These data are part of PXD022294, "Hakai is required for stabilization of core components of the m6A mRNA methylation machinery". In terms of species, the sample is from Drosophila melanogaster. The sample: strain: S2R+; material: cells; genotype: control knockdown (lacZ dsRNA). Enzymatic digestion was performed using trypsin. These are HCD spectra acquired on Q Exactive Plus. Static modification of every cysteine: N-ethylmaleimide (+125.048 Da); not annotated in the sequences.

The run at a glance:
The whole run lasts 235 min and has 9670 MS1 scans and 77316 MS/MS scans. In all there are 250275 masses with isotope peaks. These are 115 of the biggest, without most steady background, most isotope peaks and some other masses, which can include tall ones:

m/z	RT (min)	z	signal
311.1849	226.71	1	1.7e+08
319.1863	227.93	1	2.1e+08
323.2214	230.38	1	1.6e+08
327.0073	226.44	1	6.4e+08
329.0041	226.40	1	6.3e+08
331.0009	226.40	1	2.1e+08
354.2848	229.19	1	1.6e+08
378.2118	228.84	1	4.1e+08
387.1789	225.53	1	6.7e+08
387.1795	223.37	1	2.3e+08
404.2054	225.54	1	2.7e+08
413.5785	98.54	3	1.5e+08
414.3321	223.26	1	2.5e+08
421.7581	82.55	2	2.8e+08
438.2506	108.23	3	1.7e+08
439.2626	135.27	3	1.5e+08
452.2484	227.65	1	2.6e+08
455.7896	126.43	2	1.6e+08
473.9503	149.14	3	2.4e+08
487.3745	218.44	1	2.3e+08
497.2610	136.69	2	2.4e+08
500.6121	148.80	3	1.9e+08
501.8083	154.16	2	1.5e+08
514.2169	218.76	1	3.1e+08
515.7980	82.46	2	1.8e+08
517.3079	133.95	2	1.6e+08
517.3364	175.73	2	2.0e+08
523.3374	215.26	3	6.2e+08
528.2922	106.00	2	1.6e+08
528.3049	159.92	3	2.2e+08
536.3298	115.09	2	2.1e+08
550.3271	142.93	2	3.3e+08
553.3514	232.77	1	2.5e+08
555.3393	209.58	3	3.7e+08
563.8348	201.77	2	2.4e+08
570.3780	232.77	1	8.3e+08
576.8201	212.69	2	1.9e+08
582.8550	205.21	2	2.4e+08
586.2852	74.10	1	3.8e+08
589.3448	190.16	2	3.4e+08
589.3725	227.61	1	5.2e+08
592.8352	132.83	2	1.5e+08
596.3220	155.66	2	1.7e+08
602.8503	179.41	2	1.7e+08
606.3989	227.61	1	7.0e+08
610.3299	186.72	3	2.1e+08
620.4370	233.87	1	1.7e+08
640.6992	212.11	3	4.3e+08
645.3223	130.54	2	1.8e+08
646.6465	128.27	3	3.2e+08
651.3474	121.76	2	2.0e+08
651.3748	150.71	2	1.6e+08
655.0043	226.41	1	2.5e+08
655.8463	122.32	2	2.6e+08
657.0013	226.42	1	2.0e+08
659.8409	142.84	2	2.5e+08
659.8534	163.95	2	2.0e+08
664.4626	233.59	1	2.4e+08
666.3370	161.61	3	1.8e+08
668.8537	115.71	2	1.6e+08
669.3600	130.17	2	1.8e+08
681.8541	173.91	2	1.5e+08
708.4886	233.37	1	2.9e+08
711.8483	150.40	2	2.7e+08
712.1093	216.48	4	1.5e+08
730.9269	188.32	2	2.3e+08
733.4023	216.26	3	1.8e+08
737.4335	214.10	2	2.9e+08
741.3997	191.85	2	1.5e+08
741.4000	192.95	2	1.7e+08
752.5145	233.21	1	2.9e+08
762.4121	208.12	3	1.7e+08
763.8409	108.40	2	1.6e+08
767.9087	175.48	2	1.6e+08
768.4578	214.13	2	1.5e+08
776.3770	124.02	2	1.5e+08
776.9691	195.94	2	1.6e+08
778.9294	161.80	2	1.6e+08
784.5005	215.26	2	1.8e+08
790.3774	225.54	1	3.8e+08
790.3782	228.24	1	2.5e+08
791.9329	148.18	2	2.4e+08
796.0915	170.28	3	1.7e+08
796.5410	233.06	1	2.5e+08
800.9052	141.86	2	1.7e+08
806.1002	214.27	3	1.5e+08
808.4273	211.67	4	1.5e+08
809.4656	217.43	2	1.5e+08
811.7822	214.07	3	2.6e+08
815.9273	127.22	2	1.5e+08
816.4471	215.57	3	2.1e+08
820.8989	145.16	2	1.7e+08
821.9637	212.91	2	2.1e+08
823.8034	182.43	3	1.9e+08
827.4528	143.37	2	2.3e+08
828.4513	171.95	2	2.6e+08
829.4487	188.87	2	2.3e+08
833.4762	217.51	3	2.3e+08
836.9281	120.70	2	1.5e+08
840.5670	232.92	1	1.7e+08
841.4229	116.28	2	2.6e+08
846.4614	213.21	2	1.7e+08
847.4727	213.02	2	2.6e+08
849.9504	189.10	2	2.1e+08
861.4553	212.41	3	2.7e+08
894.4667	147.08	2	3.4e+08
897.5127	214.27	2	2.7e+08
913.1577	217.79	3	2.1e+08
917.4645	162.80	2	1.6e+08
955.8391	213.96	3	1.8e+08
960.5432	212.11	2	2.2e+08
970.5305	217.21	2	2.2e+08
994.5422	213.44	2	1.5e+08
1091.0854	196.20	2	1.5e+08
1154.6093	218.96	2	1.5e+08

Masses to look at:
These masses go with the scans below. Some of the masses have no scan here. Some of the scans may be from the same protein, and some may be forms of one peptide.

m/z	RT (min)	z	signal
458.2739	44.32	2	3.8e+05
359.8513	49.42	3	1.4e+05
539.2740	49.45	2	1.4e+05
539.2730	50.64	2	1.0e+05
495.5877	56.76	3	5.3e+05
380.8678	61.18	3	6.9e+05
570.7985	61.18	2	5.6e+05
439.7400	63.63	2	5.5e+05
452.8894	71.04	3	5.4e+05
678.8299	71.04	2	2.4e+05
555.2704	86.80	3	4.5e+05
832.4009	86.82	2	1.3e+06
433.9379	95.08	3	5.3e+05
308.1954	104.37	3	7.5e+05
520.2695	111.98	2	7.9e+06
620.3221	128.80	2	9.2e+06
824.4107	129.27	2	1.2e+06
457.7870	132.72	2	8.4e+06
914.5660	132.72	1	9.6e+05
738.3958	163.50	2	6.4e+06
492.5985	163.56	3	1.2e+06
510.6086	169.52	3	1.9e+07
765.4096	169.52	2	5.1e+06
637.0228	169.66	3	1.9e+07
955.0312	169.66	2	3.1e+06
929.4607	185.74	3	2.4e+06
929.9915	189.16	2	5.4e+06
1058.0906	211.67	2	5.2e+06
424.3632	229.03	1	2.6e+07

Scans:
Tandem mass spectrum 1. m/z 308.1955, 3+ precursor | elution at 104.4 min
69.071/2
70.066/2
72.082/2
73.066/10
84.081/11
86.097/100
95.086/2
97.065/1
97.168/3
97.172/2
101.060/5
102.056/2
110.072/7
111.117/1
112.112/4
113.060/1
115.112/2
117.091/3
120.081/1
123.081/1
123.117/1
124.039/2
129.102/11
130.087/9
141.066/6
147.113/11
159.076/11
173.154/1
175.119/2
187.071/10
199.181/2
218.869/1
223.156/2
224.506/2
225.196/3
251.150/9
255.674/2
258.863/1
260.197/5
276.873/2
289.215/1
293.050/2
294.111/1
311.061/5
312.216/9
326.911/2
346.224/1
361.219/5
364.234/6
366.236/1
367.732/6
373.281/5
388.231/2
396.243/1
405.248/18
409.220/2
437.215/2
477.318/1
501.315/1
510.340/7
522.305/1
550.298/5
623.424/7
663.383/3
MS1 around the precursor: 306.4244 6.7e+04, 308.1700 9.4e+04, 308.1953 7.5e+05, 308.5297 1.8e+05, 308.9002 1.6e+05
Interpreted peaks: 147.113: y1; 260.197: y2; 373.281: y3; 510.340: y4; 255.674: y4^2+; 623.424: y5; 312.216: y5^2+; 405.248: y7^2+; 550.298: b5; 663.383: b6; 129.102: y1-H2O; 130.087: y1-NH3; 367.732: y6-H2O^2+; 396.243: y7-H2O^2+; 522.305: a5; 159.076: int. GE-CO; 187.071: int. GE; 223.156: int. LH-CO; 251.150: int. LH; 364.234: int. LHL; 437.215: int. GELH; 477.318: int. LHLL; 84.081: Imm-K-NH3; 86.097: Imm-L/I; 102.056: Imm-E; 110.072: Imm-H
Candidate sequences:
1) LGELHLLK, very high
Source protein: LP07472p (SKI3, Q6NNB2)

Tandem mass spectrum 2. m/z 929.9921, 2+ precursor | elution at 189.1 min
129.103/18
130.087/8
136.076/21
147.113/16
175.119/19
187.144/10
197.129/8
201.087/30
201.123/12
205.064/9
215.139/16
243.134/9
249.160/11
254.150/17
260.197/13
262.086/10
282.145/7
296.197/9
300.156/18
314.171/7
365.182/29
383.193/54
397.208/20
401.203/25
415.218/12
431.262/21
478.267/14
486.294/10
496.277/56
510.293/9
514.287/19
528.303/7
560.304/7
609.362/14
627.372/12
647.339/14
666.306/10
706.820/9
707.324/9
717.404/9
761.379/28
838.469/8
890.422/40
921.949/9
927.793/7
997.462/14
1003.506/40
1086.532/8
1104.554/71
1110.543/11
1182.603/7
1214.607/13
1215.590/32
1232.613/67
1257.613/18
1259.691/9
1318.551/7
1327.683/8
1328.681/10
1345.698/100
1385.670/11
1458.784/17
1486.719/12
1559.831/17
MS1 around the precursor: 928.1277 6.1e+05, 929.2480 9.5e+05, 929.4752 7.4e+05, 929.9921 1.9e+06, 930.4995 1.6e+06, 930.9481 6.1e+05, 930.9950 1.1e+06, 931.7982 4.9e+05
Interpreted peaks: 147.113: y1; 260.197: y2; 431.262: y4; 560.304: y5; 647.339: y6; 761.379: y7; 890.422: y8; 1003.506: y9; 1104.554: y10; 1232.613: y11; 1345.698: y12; 1458.784: y13; 1559.831: y14; 201.087: b2; 300.156: b3; 401.203: b4; 514.287: b5; 627.372: b6; 129.103: y1-H2O; 130.087: y1-NH3; 1214.607: y11-H2O; 1215.590: y11-NH3; 1327.683: y12-H2O; 1328.681: y12-NH3; 282.145: b3-H2O; 383.193: b4-H2O; 496.277: b5-H2O; 609.362: b6-H2O; 838.469: b8-H2O; 486.294: a5; 187.144: int. TI-CO; 197.129: int. TI-H2O; 201.123: int. VT; 215.139: int. TI; 243.134: int. LE
Candidate sequences:
1) EAVTILQTLENSEGNIK, very high
Source protein: LP07472p (SKI3, Q6NNB2)

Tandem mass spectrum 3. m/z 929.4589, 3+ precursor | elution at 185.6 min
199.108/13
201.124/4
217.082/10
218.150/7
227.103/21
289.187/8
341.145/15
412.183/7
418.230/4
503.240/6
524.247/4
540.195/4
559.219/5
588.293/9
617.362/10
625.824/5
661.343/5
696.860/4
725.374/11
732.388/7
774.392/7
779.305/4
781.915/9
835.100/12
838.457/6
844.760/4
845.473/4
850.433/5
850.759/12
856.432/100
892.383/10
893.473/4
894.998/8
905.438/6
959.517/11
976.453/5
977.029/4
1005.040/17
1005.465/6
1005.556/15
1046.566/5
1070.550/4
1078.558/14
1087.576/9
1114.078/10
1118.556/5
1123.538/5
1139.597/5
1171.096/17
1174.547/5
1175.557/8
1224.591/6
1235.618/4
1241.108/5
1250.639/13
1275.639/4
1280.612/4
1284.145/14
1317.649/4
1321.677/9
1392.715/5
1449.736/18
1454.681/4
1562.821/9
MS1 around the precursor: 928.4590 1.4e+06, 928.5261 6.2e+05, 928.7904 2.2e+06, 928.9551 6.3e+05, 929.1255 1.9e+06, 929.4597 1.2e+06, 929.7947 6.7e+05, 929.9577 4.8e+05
Interpreted peaks: 218.150: y2; 289.187: y3; 418.230: y4; 617.362: y6; 732.388: y7; 845.473: y8; 959.517: y9; 1087.576: y10; 1250.639: y11; 625.824: y11^2+; 1321.677: y12; 661.343: y12^2+; 1392.715: y13; 696.860: y13^2+; 1449.736: y14; 725.374: y14^2+; 1562.821: y15; 781.915: y15^2+; 838.457: y16^2+; 894.998: y17^2+; 1005.040: y19^2+; 1078.558: y20^2+; 1114.078: y21^2+; 1171.096: y22^2+; 1235.618: y23^2+; 1284.145: y24^2+; 856.432: y24^3+; 217.082: b2; 201.124: y2-NH3; 1070.550: y10-NH3; 1046.566: y20-CH4SO^2+; 1275.639: y24-NH3^2+; 540.195: b5-NH3; 199.108: int. EP-CO; 227.103: int. EP; 341.145: int. PEN; 412.183: int. PENA; 559.219: int. PENAM(ox)
Candidate sequences:
1) SEPENAM(ox)GYLLLGAAYQNIDKAEAAK via the M+3 peak, very high
Source protein: LP07472p (SKI3, Q6NNB2)

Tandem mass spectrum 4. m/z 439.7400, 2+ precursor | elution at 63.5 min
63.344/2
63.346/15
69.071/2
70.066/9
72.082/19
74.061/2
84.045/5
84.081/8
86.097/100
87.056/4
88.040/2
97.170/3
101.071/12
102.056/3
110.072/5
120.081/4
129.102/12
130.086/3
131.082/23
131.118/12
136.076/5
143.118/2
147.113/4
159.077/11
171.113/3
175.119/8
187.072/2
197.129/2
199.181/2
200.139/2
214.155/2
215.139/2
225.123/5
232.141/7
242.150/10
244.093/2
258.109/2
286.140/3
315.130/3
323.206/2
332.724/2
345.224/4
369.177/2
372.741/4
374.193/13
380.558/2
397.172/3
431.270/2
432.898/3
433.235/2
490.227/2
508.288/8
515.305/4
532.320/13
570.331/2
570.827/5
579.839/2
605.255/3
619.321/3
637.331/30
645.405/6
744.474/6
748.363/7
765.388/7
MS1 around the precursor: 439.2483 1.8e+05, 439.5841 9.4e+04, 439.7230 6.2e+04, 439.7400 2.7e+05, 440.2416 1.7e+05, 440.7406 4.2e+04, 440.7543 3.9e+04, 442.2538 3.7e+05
Interpreted peaks: 175.119: y1; 232.141: y2; 345.224: y3; 508.288: y4; 637.331: y5; 765.388: y6; 242.150: b2; 619.321: y5-H2O; 748.363: y6-NH3; 374.193: y6-H2O^2+; 225.123: b2-NH3; 214.155: a2; 143.118: int. LG-CO; 171.113: int. LG; 258.109: int. QE; 84.045: Imm-E-H2O; 86.097: Imm-L/I; 101.071: Imm-Q; 102.056: Imm-E; 136.076: Imm-Y
Candidate sequences:
1) IQEYLGR, very high
Source protein: LP07472p (SKI3, Q6NNB2)

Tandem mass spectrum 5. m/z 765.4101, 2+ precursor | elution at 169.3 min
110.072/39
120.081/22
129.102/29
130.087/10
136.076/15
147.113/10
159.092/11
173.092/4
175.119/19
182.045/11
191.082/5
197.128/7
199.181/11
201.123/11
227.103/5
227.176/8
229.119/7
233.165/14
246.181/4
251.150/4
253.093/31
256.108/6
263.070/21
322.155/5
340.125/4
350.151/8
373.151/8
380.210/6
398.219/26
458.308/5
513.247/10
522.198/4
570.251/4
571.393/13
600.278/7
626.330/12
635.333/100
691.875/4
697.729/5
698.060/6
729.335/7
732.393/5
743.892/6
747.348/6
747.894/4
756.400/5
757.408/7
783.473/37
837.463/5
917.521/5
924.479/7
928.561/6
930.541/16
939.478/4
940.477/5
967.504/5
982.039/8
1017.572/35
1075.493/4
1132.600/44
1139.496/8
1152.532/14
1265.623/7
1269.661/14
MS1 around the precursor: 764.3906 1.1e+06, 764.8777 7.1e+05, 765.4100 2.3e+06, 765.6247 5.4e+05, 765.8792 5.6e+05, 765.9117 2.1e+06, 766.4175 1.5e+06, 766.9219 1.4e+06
Interpreted peaks: 175.119: y1; 458.308: y4; 571.393: y5; 783.473: y7; 930.541: y8; 1017.572: y9; 1132.600: y10; 1269.661: y11; 635.333: y11^2+; 691.875: y12^2+; 398.219: b3; 513.247: b4; 600.278: b5; 747.348: b6; 626.330: y11-H2O^2+; 380.210: b3-H2O; 729.335: b6-H2O; 233.165: a2; 756.400: precursor-H2O^2+; 201.123: int. DI-CO; 229.119: int. DI; 251.150: int. IH; 253.093: int. HD; 340.125: int. HDS; 110.072: Imm-H; 120.081: Imm-F
Candidate sequences:
1) FIHDSFPDIAVLR, very high
Source protein: RE03681p (Q6AWL1)

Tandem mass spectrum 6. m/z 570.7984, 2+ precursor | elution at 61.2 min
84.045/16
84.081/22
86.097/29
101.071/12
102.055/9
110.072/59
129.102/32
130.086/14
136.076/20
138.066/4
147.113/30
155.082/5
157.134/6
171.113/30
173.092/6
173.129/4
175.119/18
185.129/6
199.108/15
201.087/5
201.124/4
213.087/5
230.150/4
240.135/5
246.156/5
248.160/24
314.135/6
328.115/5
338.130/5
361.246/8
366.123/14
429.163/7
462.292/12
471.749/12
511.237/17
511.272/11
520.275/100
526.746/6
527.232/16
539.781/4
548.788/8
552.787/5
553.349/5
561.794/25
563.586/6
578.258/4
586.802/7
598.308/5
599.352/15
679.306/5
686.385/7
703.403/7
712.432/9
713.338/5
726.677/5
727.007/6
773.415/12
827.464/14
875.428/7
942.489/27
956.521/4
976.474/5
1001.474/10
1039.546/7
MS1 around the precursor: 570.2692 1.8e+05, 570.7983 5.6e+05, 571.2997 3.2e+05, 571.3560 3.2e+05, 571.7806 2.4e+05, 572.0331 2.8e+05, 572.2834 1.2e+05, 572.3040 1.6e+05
Interpreted peaks: 147.113: y1; 248.160: y2; 361.246: y3; 462.292: y4; 599.352: y5; 712.432: y6; 827.464: y7; 942.489: y8; 471.749: y8^2+; 1039.546: y9; 520.275: y9^2+; 199.108: b2; 314.135: b3; 429.163: b4; 679.306: b6; 129.102: y1-H2O; 130.086: y1-NH3; 230.150: y2-H2O; 511.272: y9-H2O^2+; 875.428: b8-H2O; 976.474: b9-H2O; 171.113: a2; 561.794: precursor-H2O^2+; 213.087: int. PD; 328.115: int. PDD; 578.258: int. PDDLH; 84.081: Imm-K-NH3; 86.097: Imm-L/I; 110.072: Imm-H
Candidate sequences:
1) TPDDLHTLTK, very high
Source protein: RE03681p (Q6AWL1)

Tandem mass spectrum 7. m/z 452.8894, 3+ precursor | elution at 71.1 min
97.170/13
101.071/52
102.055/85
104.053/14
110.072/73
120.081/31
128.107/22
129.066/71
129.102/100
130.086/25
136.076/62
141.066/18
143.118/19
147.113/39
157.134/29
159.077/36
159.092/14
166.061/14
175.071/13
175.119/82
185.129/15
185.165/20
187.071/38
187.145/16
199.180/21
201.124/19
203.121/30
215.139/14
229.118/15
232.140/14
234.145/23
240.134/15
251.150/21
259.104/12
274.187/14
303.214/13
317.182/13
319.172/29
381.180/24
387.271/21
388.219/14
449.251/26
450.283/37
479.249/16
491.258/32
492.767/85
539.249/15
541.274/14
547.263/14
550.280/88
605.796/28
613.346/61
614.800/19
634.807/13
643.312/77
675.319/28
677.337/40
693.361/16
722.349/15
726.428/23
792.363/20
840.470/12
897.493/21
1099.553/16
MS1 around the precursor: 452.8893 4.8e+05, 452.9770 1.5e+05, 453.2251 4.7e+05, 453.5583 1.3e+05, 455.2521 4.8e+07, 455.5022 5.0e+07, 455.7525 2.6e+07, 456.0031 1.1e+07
Interpreted peaks: 175.119: y1; 303.214: y2; 450.283: y3; 613.346: y4; 726.428: y5; 840.470: y6; 897.493: y7; 449.251: y7^2+; 492.767: y8^2+; 1099.553: y9; 550.280: y9^2+; 614.800: y10^2+; 643.312: y11^2+; 129.066: b2; 541.274: y9-H2O^2+; 605.796: y10-H2O^2+; 101.071: a2; 159.077: int. GE-CO; 187.071: int. GE; 259.104: int. SGN; 102.055: Imm-E; 120.081: Imm-F; 136.076: Imm-Y
Candidate sequences:
1) AGEDSGNLYFKR, very high
Source protein: RE03681p (Q6AWL1)

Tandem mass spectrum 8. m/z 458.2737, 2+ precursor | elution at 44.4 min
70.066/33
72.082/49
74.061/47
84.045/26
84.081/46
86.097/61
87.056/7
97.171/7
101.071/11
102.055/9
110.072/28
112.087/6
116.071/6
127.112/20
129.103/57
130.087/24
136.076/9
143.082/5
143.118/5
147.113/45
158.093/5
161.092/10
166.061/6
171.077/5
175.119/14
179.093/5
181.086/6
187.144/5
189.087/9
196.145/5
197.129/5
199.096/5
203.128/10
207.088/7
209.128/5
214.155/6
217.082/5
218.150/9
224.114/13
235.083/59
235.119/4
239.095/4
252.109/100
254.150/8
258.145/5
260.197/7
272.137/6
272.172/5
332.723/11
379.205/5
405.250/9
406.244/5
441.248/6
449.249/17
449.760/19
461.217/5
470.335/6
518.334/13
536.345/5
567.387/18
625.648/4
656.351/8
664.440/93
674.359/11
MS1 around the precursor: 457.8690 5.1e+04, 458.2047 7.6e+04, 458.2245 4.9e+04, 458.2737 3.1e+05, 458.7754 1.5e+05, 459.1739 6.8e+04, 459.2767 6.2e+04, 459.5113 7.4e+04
Interpreted peaks: 147.113: y1; 260.197: y2; 470.335: y4; 567.387: y5; 664.440: y6; 332.723: y6^2+; 252.109: b2; 272.137: b5^2+; 656.351: b6; 129.103: y1-H2O; 130.087: y1-NH3; 235.083: b2-NH3; 87.056: a1; 224.114: a2; 449.760: precursor-NH3^2+; 235.119: int. HP; 405.250: int. PPPL; 518.334: int. PPPLI; 70.066: Imm-P; 84.081: Imm-K-NH3; 86.097: Imm-L/I; 110.072: Imm-H
Candidate sequences:
1) NHPPPLIK, very high
Source protein: RE03681p (Q6AWL1)

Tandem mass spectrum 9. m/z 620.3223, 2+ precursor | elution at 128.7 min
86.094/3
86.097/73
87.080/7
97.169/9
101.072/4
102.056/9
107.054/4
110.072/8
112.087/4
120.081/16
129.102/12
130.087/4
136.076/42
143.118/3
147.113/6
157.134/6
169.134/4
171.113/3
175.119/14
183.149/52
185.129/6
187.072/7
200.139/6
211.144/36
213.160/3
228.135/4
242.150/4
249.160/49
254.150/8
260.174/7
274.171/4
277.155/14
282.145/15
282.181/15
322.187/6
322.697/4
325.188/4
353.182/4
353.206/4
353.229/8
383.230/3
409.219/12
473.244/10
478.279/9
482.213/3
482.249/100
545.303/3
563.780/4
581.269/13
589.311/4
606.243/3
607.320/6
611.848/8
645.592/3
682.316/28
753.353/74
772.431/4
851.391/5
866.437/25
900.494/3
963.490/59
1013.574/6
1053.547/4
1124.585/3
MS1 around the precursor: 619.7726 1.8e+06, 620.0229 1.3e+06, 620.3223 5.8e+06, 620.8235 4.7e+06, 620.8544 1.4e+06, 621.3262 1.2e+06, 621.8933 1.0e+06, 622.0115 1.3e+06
Interpreted peaks: 175.119: y1; 409.219: y3; 581.269: y5; 682.316: y6; 753.353: y7; 866.437: y8; 963.490: y9; 482.249: y9^2+; 563.780: y10^2+; 277.155: b2; 473.244: y9-H2O^2+; 249.160: a2; 157.134: int. LA-CO; 183.149: int. PL-CO; 185.129: int. LA; 211.144: int. PL; 282.181: int. PLA; 383.230: int. PLAT; 86.097: Imm-L/I; 112.087: Imm-R-NH3; 120.081: Imm-F; 136.076: Imm-Y
Candidate sequences:
1) LYPLATGDFSR, very high
Source protein: LP07472p (SKI3, Q6NNB2)

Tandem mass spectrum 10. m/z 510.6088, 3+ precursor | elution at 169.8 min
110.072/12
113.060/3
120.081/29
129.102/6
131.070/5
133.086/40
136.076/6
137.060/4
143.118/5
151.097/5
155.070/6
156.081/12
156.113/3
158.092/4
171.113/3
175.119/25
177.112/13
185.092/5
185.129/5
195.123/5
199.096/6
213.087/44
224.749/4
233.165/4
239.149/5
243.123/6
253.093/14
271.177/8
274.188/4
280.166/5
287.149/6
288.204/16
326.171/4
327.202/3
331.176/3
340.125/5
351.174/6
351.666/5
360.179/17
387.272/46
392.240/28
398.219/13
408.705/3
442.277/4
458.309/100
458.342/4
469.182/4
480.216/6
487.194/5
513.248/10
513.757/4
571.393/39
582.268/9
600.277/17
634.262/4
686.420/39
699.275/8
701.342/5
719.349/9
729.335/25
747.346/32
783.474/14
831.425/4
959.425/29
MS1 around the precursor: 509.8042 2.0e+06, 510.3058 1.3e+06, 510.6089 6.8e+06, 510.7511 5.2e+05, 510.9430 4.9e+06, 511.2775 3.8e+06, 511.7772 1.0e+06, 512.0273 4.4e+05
Same neutral mass as scan 5, at another charge and at about the same time. Shared peaks include scan 5's b3, b4, b5, b6, y1, y4, y5 and y7.
Interpreted peaks: 175.119: y1; 288.204: y2; 387.272: y3; 458.309: y4; 571.393: y5; 686.420: y6; 783.474: y7; 392.240: y7^2+; 398.219: b3; 513.248: b4; 600.277: b5; 747.346: b6; 959.425: b8; 480.216: b8^2+; 158.092: y1-NH3; 271.177: y2-NH3; 582.268: b5-H2O; 729.335: b6-H2O; 233.165: a2; 719.349: a6; 143.118: int. AV-CO; 171.113: int. AV; 185.092: int. PD-CO; 185.129: int. IA; 213.087: int. PD; 253.093: int. HD; 326.171: int. PDI; 340.125: int. HDS; 487.194: int. HDSF; 110.072: Imm-H; 120.081: Imm-F
Candidate sequences:
1) FIHDSFPDIAVLR, very high
Source protein: RE03681p (Q6AWL1)

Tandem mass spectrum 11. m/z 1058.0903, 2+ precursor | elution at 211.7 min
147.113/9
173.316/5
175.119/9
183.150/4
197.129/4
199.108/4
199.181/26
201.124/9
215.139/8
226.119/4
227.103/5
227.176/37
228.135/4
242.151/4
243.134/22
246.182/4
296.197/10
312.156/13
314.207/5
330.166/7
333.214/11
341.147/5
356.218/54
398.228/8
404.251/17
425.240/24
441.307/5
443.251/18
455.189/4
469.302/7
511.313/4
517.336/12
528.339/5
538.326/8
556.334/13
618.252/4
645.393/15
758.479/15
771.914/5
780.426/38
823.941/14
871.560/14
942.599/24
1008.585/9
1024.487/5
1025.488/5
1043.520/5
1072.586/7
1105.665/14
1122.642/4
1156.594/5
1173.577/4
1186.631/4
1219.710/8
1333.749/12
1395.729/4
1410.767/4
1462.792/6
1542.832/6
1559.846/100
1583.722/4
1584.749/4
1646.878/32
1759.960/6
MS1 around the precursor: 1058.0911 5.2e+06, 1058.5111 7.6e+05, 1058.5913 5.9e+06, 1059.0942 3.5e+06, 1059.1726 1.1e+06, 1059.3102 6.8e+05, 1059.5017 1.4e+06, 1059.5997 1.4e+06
Interpreted peaks: 147.113: y1; 246.182: y2; 333.214: y3; 404.251: y4; 517.336: y5; 645.393: y6; 758.479: y7; 871.560: y8; 942.599: y9; 1105.665: y10; 1219.710: y11; 1333.749: y12; 1462.792: y13; 1559.846: y14; 780.426: y14^2+; 1646.878: y15; 823.941: y15^2+; 1759.960: y16; 227.176: b2; 356.218: b3; 469.302: b4; 556.334: b5; 1173.577: b10; 771.914: y14-NH3^2+; 538.326: b5-H2O; 199.181: a2; 441.307: a4; 528.339: a5; 199.108: int. PE-CO; 201.124: int. LS; 215.139: int. LE-CO; 227.103: int. PE; 242.151: int. LQ; 243.134: int. LE; 312.156: int. ELS-H2O; 330.166: int. ELS; 341.147: int. PEN; 443.251: int. LELS; 455.189: int. PENN; 618.252: int. PENNY
Candidate sequences:
1) ILELSPENNYALLQIASVK, very high
Source protein: LP07472p (SKI3, Q6NNB2)

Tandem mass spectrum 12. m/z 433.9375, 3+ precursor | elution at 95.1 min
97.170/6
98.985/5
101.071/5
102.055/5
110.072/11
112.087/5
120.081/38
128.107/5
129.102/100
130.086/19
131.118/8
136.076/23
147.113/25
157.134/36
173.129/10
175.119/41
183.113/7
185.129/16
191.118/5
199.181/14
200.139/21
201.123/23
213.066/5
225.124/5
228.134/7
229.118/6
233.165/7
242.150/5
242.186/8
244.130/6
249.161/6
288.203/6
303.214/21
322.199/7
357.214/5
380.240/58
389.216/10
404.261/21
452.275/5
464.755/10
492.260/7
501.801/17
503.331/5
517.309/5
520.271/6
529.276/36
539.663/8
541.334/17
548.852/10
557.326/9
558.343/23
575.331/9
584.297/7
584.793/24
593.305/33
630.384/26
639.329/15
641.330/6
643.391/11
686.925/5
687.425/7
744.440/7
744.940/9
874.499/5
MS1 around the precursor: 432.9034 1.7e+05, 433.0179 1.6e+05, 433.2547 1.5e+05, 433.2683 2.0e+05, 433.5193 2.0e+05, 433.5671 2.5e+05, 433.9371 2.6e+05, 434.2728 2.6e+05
Interpreted peaks: 147.113: y1; 380.240: y6^2+; 874.499: y7; 501.801: y8^2+; 558.343: y9^2+; 185.129: b2; 541.334: b5; 129.102: y1-H2O; 130.086: y1-NH3; 242.186: y2-H2O; 157.134: a2; 357.214: int. IKD; 102.055: Imm-E; 112.087: Imm-R-NH3
Candidate sequences:
1) ALIKDIRETIK, very high
Source protein: LP07472p (SKI3, Q6NNB2)

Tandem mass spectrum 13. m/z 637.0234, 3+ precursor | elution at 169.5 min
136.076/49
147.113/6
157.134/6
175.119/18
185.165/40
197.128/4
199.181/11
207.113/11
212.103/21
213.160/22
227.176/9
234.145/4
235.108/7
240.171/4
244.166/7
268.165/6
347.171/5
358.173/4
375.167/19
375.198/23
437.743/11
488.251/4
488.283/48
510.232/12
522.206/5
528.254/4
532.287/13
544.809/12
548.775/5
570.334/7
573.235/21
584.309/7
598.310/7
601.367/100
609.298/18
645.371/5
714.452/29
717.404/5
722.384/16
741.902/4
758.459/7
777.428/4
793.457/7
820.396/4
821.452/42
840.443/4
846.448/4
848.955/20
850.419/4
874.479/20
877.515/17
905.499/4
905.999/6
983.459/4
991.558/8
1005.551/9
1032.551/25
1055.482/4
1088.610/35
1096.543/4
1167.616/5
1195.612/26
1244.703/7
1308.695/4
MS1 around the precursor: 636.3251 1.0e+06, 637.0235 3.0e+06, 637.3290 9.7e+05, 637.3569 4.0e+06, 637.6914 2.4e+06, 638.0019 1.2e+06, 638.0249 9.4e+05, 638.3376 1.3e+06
Interpreted peaks: 175.119: y1; 375.198: y3; 488.283: y4; 601.367: y5; 714.452: y6; 877.515: y7; 991.558: y8; 1088.610: y9; 544.809: y9^2+; 1244.703: y11; 741.902: y13^2+; 848.955: y15^2+; 905.499: y16^2+; 213.160: b2; 722.384: b7; 821.452: b8; 1032.551: b10; 1195.612: b11; 598.310: b11^2+; 1308.695: b12; 358.173: y3-NH3; 840.443: y15-NH3^2+; 185.165: a2; 793.457: a8; 1167.616: a11; 197.128: int. VP; 199.181: int. IL-CO; 212.103: int. PN; 227.176: int. IL; 375.167: int. PNY; 488.251: int. PNYI; 136.076: Imm-Y; 905.999: y16^2+ isotope
Candidate sequences:
1) VLVDTHGVPNYILIAER, very high
Source protein: RE03681p (Q6AWL1)

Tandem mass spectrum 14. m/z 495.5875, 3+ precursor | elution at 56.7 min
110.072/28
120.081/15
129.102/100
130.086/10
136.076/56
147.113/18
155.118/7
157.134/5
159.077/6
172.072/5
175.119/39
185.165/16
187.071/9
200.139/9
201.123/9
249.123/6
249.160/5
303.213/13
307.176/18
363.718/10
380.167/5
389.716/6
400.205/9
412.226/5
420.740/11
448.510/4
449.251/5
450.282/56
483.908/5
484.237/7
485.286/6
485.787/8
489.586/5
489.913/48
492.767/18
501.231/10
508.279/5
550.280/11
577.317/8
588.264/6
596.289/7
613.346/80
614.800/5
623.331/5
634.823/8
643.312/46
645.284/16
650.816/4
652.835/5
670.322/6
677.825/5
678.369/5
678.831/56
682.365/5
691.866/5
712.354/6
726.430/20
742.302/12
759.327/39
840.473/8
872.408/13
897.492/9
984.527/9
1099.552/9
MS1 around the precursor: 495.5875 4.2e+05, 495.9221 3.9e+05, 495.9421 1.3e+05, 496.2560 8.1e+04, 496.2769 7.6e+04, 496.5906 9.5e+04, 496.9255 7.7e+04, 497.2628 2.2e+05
Relative to scan 7, this peptide measures about 128.09 Da heavier. Shared peaks include scan 7's y6, y7, y7^2+, y8^2+, y9, y9^2+, y10^2+ and y11^2+.
Interpreted peaks: 175.119: y1; 303.213: y2; 450.282: y3; 613.346: y4; 307.176: y4^2+; 726.430: y5; 363.718: y5^2+; 840.473: y6; 420.740: y6^2+; 897.492: y7; 449.251: y7^2+; 984.527: y8; 492.767: y8^2+; 1099.552: y9; 550.280: y9^2+; 614.800: y10^2+; 643.312: y11^2+; 678.831: y12^2+; 200.139: b2; 501.231: b5; 588.264: b6; 645.284: b7; 759.327: b8; 380.167: b8^2+; 872.408: b9; 412.226: y6-NH3^2+; 670.322: y12-NH3^2+; 120.081: b3-H2O^2+; 742.302: b8-NH3; 489.586: precursor-H2O^3+; 489.913: precursor-NH3^3+; 159.077: int. GE-CO; 172.072: int. GN; 187.071: int. GE; 136.076: Imm-Y
Candidate sequences:
1) KAGEDSGNLYFKR, very high
Source protein: RE03681p (Q6AWL1)

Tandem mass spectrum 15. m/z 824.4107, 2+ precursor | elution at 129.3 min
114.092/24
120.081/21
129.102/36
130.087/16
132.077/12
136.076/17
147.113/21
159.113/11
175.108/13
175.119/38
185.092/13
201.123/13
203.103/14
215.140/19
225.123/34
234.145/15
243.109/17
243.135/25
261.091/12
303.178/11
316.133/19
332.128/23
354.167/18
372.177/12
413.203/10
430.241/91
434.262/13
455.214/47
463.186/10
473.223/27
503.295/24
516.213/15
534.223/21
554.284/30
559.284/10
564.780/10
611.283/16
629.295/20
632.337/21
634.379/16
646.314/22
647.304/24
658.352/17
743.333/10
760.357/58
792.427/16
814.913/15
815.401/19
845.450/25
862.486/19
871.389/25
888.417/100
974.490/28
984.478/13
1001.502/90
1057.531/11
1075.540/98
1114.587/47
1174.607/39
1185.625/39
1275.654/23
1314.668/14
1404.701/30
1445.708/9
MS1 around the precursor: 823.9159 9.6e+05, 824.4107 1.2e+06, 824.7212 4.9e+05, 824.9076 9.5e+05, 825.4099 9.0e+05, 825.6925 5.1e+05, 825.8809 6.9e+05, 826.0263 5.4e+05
Interpreted peaks: 175.119: y1; 430.241: y4; 559.284: y5; 646.314: y6; 760.357: y7; 888.417: y8; 1001.502: y9; 1114.587: y10; 1185.625: y11; 1314.668: y12; 1445.708: y13; 203.103: b2; 463.186: b4; 534.223: b5; 647.304: b6; 743.333: y7-NH3; 871.389: y8-NH3; 185.092: b2-H2O; 316.133: b3-H2O; 516.213: b5-H2O; 629.295: b6-H2O; 984.478: b9-H2O; 175.108: a2; 815.401: precursor-H2O^2+; 243.109: int. QN; 261.091: int. ME; 332.128: int. MEA
Candidate sequences:
1) TTMEALLQNSEPSAR, high
Source protein: LP07472p (SKI3, Q6NNB2)

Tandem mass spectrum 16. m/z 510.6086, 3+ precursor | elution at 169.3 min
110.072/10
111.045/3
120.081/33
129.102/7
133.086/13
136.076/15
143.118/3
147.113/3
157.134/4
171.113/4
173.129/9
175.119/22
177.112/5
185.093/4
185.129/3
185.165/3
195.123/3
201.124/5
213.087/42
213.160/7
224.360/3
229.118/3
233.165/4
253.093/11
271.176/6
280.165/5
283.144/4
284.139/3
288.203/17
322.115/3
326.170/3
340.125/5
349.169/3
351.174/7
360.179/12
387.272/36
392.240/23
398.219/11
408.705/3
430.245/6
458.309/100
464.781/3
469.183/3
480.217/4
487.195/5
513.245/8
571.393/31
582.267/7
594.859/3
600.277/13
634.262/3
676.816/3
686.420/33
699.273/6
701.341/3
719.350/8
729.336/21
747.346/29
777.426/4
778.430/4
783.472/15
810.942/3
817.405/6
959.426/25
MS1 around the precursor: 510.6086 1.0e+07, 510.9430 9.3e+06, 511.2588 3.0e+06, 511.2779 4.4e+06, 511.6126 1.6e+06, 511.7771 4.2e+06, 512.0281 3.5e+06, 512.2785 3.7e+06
Same precursor as scan 10 and at about the same time. The peaks in common include that scan's y1, y2, y3, y4, y5, y6, y7 and y7^2+.
Interpreted peaks: 175.119: y1; 288.203: y2; 387.272: y3; 458.309: y4; 571.393: y5; 686.420: y6; 783.472: y7; 392.240: y7^2+; 398.219: b3; 513.245: b4; 600.277: b5; 747.346: b6; 959.426: b8; 480.217: b8^2+; 271.176: y2-NH3; 582.267: b5-H2O; 729.336: b6-H2O; 233.165: a2; 719.350: a6; 143.118: int. AV-CO; 157.134: int. IA-CO; 171.113: int. AV; 185.093: int. PD-CO; 185.129: int. IA; 185.165: int. VL-CO; 201.124: int. DI-CO; 213.087: int. PD; 213.160: int. VL; 229.118: int. DI; 253.093: int. HD; 322.115: int. HDS-H2O; 326.170: int. PDI; 340.125: int. HDS; 487.195: int. HDSF; 110.072: Imm-H; 120.081: Imm-F
Candidate sequences:
1) FIHDSFPDIAVLR, very high
Source protein: RE03681p (Q6AWL1)

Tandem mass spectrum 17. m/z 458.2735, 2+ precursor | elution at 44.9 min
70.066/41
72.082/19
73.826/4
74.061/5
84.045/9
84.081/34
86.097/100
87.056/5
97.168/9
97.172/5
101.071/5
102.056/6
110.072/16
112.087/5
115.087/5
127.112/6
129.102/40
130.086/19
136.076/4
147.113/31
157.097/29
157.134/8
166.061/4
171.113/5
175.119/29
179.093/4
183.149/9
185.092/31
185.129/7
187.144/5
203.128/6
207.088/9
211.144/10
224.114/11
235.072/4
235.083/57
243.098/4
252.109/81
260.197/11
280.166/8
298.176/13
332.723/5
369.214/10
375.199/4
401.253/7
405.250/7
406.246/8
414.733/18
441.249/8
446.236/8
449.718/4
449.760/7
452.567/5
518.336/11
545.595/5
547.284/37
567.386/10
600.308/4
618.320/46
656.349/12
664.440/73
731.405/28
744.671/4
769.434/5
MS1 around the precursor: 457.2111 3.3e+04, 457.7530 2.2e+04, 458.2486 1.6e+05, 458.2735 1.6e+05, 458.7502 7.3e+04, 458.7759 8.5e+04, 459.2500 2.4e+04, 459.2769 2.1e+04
The same precursor as scan 8 and at about the same time. The peaks in common include scan 8's b2, b6, y1, y2, y5, y6 and y6^2+.
Interpreted peaks: 147.113: y1; 260.197: y2; 567.386: y5; 664.440: y6; 332.723: y6^2+; 401.253: y7^2+; 252.109: b2; 656.349: b6; 769.434: b7; 129.102: y1-H2O; 130.086: y1-NH3; 235.083: b2-NH3; 87.056: a1; 224.114: a2; 449.760: precursor-NH3^2+; 183.149: int. PL-CO; 211.144: int. PL; 405.250: int. PPPL; 518.336: int. PPPLI; 70.066: Imm-P; 84.081: Imm-K-NH3; 86.097: Imm-L/I; 110.072: Imm-H
Candidate sequences:
1) NHPPPLIK, very high
Source protein: RE03681p (Q6AWL1)
Further peaks fit a co-eluting peptide: SPLATAAER (2+, m/z 458.25): 175.119: y1; 185.092: b2; 298.176: b3; 369.214: b4; 375.199: y3; 446.236: y4; 547.284: y5; 618.320: y6; 731.405: y7

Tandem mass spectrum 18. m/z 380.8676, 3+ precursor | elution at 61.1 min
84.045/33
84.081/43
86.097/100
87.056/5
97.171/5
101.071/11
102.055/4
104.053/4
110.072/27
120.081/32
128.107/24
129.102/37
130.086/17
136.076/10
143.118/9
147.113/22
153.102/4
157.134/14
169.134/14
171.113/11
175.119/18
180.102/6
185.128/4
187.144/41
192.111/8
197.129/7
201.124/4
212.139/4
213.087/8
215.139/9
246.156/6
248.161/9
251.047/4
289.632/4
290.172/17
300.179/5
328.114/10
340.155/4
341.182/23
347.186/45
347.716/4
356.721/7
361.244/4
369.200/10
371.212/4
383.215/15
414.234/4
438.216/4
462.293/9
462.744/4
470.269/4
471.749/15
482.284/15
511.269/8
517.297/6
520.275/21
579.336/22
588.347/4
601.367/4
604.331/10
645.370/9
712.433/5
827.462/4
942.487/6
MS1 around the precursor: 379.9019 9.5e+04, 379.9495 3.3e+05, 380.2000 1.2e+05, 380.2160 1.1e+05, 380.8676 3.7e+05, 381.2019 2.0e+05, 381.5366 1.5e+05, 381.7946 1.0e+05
Same neutral mass as scan 6, in a different charge state and at about the same time. The peaks in common include that scan's y2, y3, y4, y6, y7, y8, y8^2+ and y9^2+.
Interpreted peaks: 147.113: y1; 248.161: y2; 361.244: y3; 462.293: y4; 300.179: y5^2+; 712.433: y6; 356.721: y6^2+; 827.462: y7; 414.234: y7^2+; 942.487: y8; 471.749: y8^2+; 520.275: y9^2+; 347.186: y9^3+; 340.155: b6^2+; 129.102: y1-H2O; 130.086: y1-NH3; 347.716: y6-H2O^2+; 462.744: y8-H2O^2+; 511.269: y9-H2O^2+; 438.216: b8-H2O^2+; 171.113: a2; 328.114: int. PDD; 84.081: Imm-K-NH3; 86.097: Imm-L/I; 110.072: Imm-H
Candidate sequences:
1) TPDDLHTLTK, very high
Source protein: RE03681p (Q6AWL1)

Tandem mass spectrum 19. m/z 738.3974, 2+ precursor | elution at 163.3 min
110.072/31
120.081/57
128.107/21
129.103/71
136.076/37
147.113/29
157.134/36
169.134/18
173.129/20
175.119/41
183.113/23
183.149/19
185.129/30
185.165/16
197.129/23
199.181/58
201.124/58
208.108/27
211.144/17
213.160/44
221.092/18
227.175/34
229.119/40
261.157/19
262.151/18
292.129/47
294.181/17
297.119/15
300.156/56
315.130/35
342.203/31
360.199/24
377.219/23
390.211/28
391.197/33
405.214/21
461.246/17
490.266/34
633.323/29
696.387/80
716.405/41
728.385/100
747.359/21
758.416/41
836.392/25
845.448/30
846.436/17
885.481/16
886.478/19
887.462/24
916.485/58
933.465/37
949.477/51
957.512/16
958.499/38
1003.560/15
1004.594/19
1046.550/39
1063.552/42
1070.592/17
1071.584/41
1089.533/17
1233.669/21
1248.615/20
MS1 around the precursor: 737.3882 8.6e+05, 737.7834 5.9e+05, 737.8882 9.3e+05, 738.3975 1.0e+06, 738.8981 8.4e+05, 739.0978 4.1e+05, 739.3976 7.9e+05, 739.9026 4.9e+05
Interpreted peaks: 175.119: y1; 262.151: y2; 716.405: y7; 845.448: y8; 916.485: y9; 1063.552: y10; 185.129: b2; 300.156: b3; 157.134: a2; 120.081: Imm-F
Candidate sequences:
1) ALDLFAEGQVVASR, very high
Source protein: LP07472p (SKI3, Q6NNB2)

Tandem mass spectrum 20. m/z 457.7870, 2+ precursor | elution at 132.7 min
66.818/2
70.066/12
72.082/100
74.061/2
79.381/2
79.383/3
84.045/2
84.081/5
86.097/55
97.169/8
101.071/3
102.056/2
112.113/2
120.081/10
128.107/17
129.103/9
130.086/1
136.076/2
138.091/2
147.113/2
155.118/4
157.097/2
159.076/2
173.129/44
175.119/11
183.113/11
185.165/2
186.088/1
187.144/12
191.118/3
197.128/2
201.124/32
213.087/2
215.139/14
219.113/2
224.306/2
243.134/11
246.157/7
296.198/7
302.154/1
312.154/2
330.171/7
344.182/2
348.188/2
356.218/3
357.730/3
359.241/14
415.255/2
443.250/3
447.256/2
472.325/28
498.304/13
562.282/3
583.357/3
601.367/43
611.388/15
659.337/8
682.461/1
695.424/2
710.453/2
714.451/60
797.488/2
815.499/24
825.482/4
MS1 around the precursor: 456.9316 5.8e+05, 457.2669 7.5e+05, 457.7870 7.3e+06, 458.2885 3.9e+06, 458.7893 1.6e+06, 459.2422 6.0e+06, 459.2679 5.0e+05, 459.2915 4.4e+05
Interpreted peaks: 175.119: y1; 246.157: y2; 359.241: y3; 472.325: y4; 601.367: y5; 714.451: y6; 357.730: y6^2+; 815.499: y7; 201.124: b2; 443.250: b4; 583.357: y5-H2O; 797.488: y7-H2O; 183.113: b2-H2O; 296.198: b3-H2O; 173.129: a2; 415.255: a4; 187.144: int. TL-CO; 197.128: int. TL-H2O; 215.139: int. TL; 243.134: int. LE; 344.182: int. TLE; 356.218: int. LEL; 72.082: Imm-V; 74.061: Imm-T; 84.045: Imm-E-H2O; 86.097: Imm-L/I; 102.056: Imm-E
Candidate sequences:
1) VTLELLAR, very high
Source protein: LP07472p (SKI3, Q6NNB2)

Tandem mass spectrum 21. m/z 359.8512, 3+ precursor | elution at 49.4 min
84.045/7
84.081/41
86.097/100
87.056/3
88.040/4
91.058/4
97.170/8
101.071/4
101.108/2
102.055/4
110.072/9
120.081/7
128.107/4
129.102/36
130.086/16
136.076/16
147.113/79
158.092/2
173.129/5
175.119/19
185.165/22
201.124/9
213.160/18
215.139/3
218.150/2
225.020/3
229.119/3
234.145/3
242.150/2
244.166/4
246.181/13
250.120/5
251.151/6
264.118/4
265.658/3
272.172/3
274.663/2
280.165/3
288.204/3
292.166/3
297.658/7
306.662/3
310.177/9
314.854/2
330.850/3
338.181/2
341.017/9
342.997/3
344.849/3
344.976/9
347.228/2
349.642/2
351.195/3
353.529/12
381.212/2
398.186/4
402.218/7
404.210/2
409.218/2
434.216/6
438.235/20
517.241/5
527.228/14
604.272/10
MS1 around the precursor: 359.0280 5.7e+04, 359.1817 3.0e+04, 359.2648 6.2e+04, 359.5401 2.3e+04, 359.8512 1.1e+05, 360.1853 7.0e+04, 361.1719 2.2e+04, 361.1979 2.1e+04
Interpreted peaks: 147.113: y1; 310.177: y2; 381.212: y3; 438.235: y4; 251.151: b2; 398.186: b3; 527.228: b4; 264.118: b4^2+; 129.102: y1-H2O; 130.086: y1-NH3; 292.166: y2-H2O; 242.150: int. LGA; 84.045: Imm-E-H2O; 84.081: Imm-K-NH3; 86.097: Imm-L/I; 101.108: Imm-K; 102.055: Imm-E; 110.072: Imm-H; 136.076: Imm-Y
Candidate sequences:
1) IHM(ox)ELGAYK, very high
Source protein: LP07472p (SKI3, Q6NNB2)

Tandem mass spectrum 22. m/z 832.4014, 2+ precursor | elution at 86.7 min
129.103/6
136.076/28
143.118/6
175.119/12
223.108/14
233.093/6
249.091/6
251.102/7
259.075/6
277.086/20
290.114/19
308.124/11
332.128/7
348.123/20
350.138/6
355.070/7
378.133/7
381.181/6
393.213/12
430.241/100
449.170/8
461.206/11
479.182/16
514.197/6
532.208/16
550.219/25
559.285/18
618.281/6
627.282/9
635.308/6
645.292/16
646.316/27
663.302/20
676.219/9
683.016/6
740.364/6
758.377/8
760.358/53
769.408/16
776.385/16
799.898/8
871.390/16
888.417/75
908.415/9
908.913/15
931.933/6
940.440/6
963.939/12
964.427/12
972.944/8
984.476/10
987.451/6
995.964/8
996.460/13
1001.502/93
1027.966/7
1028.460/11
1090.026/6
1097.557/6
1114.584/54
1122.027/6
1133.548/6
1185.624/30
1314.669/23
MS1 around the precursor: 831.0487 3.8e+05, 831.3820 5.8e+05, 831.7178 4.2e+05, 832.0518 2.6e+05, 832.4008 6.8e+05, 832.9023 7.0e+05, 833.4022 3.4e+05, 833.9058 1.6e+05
Relative to scan 15, this peptide measures about 15.98 Da heavier. Recurring here: that scan's y5, y6, y7, y8, y9, y10, y11 and y12.
Interpreted peaks: 175.119: y1; 430.241: y4; 559.285: y5; 646.316: y6; 760.358: y7; 888.417: y8; 1001.502: y9; 1114.584: y10; 1185.624: y11; 1314.669: y12; 350.138: b3; 479.182: b4; 550.219: b5; 663.302: b6; 776.385: b7; 871.390: y8-NH3; 984.476: y9-NH3; 1097.557: y10-NH3; 332.128: b3-H2O; 532.208: b5-H2O; 645.292: b6-H2O; 758.377: b7-H2O; 635.308: a6; 249.091: int. TM(ox); 259.075: int. M(ox)E-H2O; 277.086: int. M(ox)E; 348.123: int. M(ox)EA; 378.133: int. TM(ox)E; 449.170: int. TM(ox)EA; 461.206: int. M(ox)EAL
Candidate sequences:
1) TTM(ox)EALLQNSEPSAR, very high
Source protein: LP07472p (SKI3, Q6NNB2)

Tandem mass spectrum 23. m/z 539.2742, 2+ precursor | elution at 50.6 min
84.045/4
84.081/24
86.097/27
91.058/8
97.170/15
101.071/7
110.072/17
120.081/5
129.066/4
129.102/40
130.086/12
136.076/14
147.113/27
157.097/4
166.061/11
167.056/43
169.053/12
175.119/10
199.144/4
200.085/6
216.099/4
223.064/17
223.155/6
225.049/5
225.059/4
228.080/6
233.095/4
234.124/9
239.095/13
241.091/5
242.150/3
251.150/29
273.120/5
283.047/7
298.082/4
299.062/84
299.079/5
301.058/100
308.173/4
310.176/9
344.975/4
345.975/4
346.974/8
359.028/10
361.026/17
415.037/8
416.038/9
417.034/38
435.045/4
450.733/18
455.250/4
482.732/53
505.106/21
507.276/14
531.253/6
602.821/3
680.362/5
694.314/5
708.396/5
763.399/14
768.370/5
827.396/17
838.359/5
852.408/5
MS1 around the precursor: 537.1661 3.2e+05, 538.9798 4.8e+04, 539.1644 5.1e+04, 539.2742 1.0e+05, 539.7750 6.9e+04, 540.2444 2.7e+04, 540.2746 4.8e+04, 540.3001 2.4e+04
The same neutral mass as scan 21, in a different charge state. Shared peaks include that scan's b2, y1 and y2.
Interpreted peaks: 147.113: y1; 310.176: y2; 680.362: y6; 827.396: y7; 482.732: y8^2+; 251.150: b2; 768.370: b7; 129.102: y1-H2O; 130.086: y1-NH3; 763.399: y7-CH4SO; 450.733: y8-CH4SO^2+; 223.155: a2; 507.276: precursor-CH4SO^2+; 242.150: int. LGA; 84.045: Imm-E-H2O; 84.081: Imm-K-NH3; 86.097: Imm-L/I; 110.072: Imm-H; 136.076: Imm-Y
Candidate sequences:
1) IHM(ox)ELGAYK, very high
Source protein: LP07472p (SKI3, Q6NNB2)

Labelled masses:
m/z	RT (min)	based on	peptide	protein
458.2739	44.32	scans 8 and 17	NHPPPLIK	RE03681p (Q6AWL1)
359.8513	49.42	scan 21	IHM(ox)ELGAYK	SKI3
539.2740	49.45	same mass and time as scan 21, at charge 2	IHM(ox)ELGAYK	SKI3
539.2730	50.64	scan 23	IHM(ox)ELGAYK	SKI3
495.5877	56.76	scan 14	KAGEDSGNLYFKR	RE03681p (Q6AWL1)
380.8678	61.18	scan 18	TPDDLHTLTK	RE03681p (Q6AWL1)
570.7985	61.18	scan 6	TPDDLHTLTK	RE03681p (Q6AWL1)
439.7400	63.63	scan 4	IQEYLGR	SKI3
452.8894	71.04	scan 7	AGEDSGNLYFKR	RE03681p (Q6AWL1)
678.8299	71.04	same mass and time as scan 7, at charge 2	AGEDSGNLYFKR	RE03681p (Q6AWL1)
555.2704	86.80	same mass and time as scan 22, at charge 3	TTM(ox)EALLQNSEPSAR	SKI3
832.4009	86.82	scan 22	TTM(ox)EALLQNSEPSAR	SKI3
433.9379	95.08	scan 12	ALIKDIRETIK	SKI3
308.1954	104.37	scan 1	LGELHLLK	SKI3
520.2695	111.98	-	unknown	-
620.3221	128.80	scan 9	LYPLATGDFSR	SKI3
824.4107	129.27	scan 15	TTMEALLQNSEPSAR	SKI3
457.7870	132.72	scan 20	VTLELLAR	SKI3
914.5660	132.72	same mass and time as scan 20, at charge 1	VTLELLAR	SKI3
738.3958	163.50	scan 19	ALDLFAEGQVVASR	SKI3
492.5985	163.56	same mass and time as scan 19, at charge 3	ALDLFAEGQVVASR	SKI3
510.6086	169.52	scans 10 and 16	FIHDSFPDIAVLR	RE03681p (Q6AWL1)
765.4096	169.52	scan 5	FIHDSFPDIAVLR	RE03681p (Q6AWL1)
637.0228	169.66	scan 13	VLVDTHGVPNYILIAER	RE03681p (Q6AWL1)
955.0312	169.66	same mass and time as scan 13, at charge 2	VLVDTHGVPNYILIAER	RE03681p (Q6AWL1)
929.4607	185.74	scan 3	SEPENAM(ox)GYLLLGAAYQNIDKAEAAK via the M+3 peak	SKI3
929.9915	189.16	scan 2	EAVTILQTLENSEGNIK	SKI3
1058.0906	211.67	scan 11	ILELSPENNYALLQIASVK	SKI3
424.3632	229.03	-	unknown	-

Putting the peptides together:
- Scans 1, 2, 3, 4, 9, 11, 12, 15, 19, 20, 21, 22 and 23: 11 peptides of LP07472p (SKI3, Q6NNB2). These scans cover residues 9-19, 36-61, 144-150, 169-183, 270-283, 298-314, 345-361, 370-377, 449-459 and 571-589 of its 1233 residues.
- Scans 5, 6, 7, 8, 10, 13, 14, 16, 17 and 18: 6 peptides of RE03681p (Q6AWL1). These scans cover residues 786-806, 918-927, 938-950 and 992-1008 of its 1044 residues.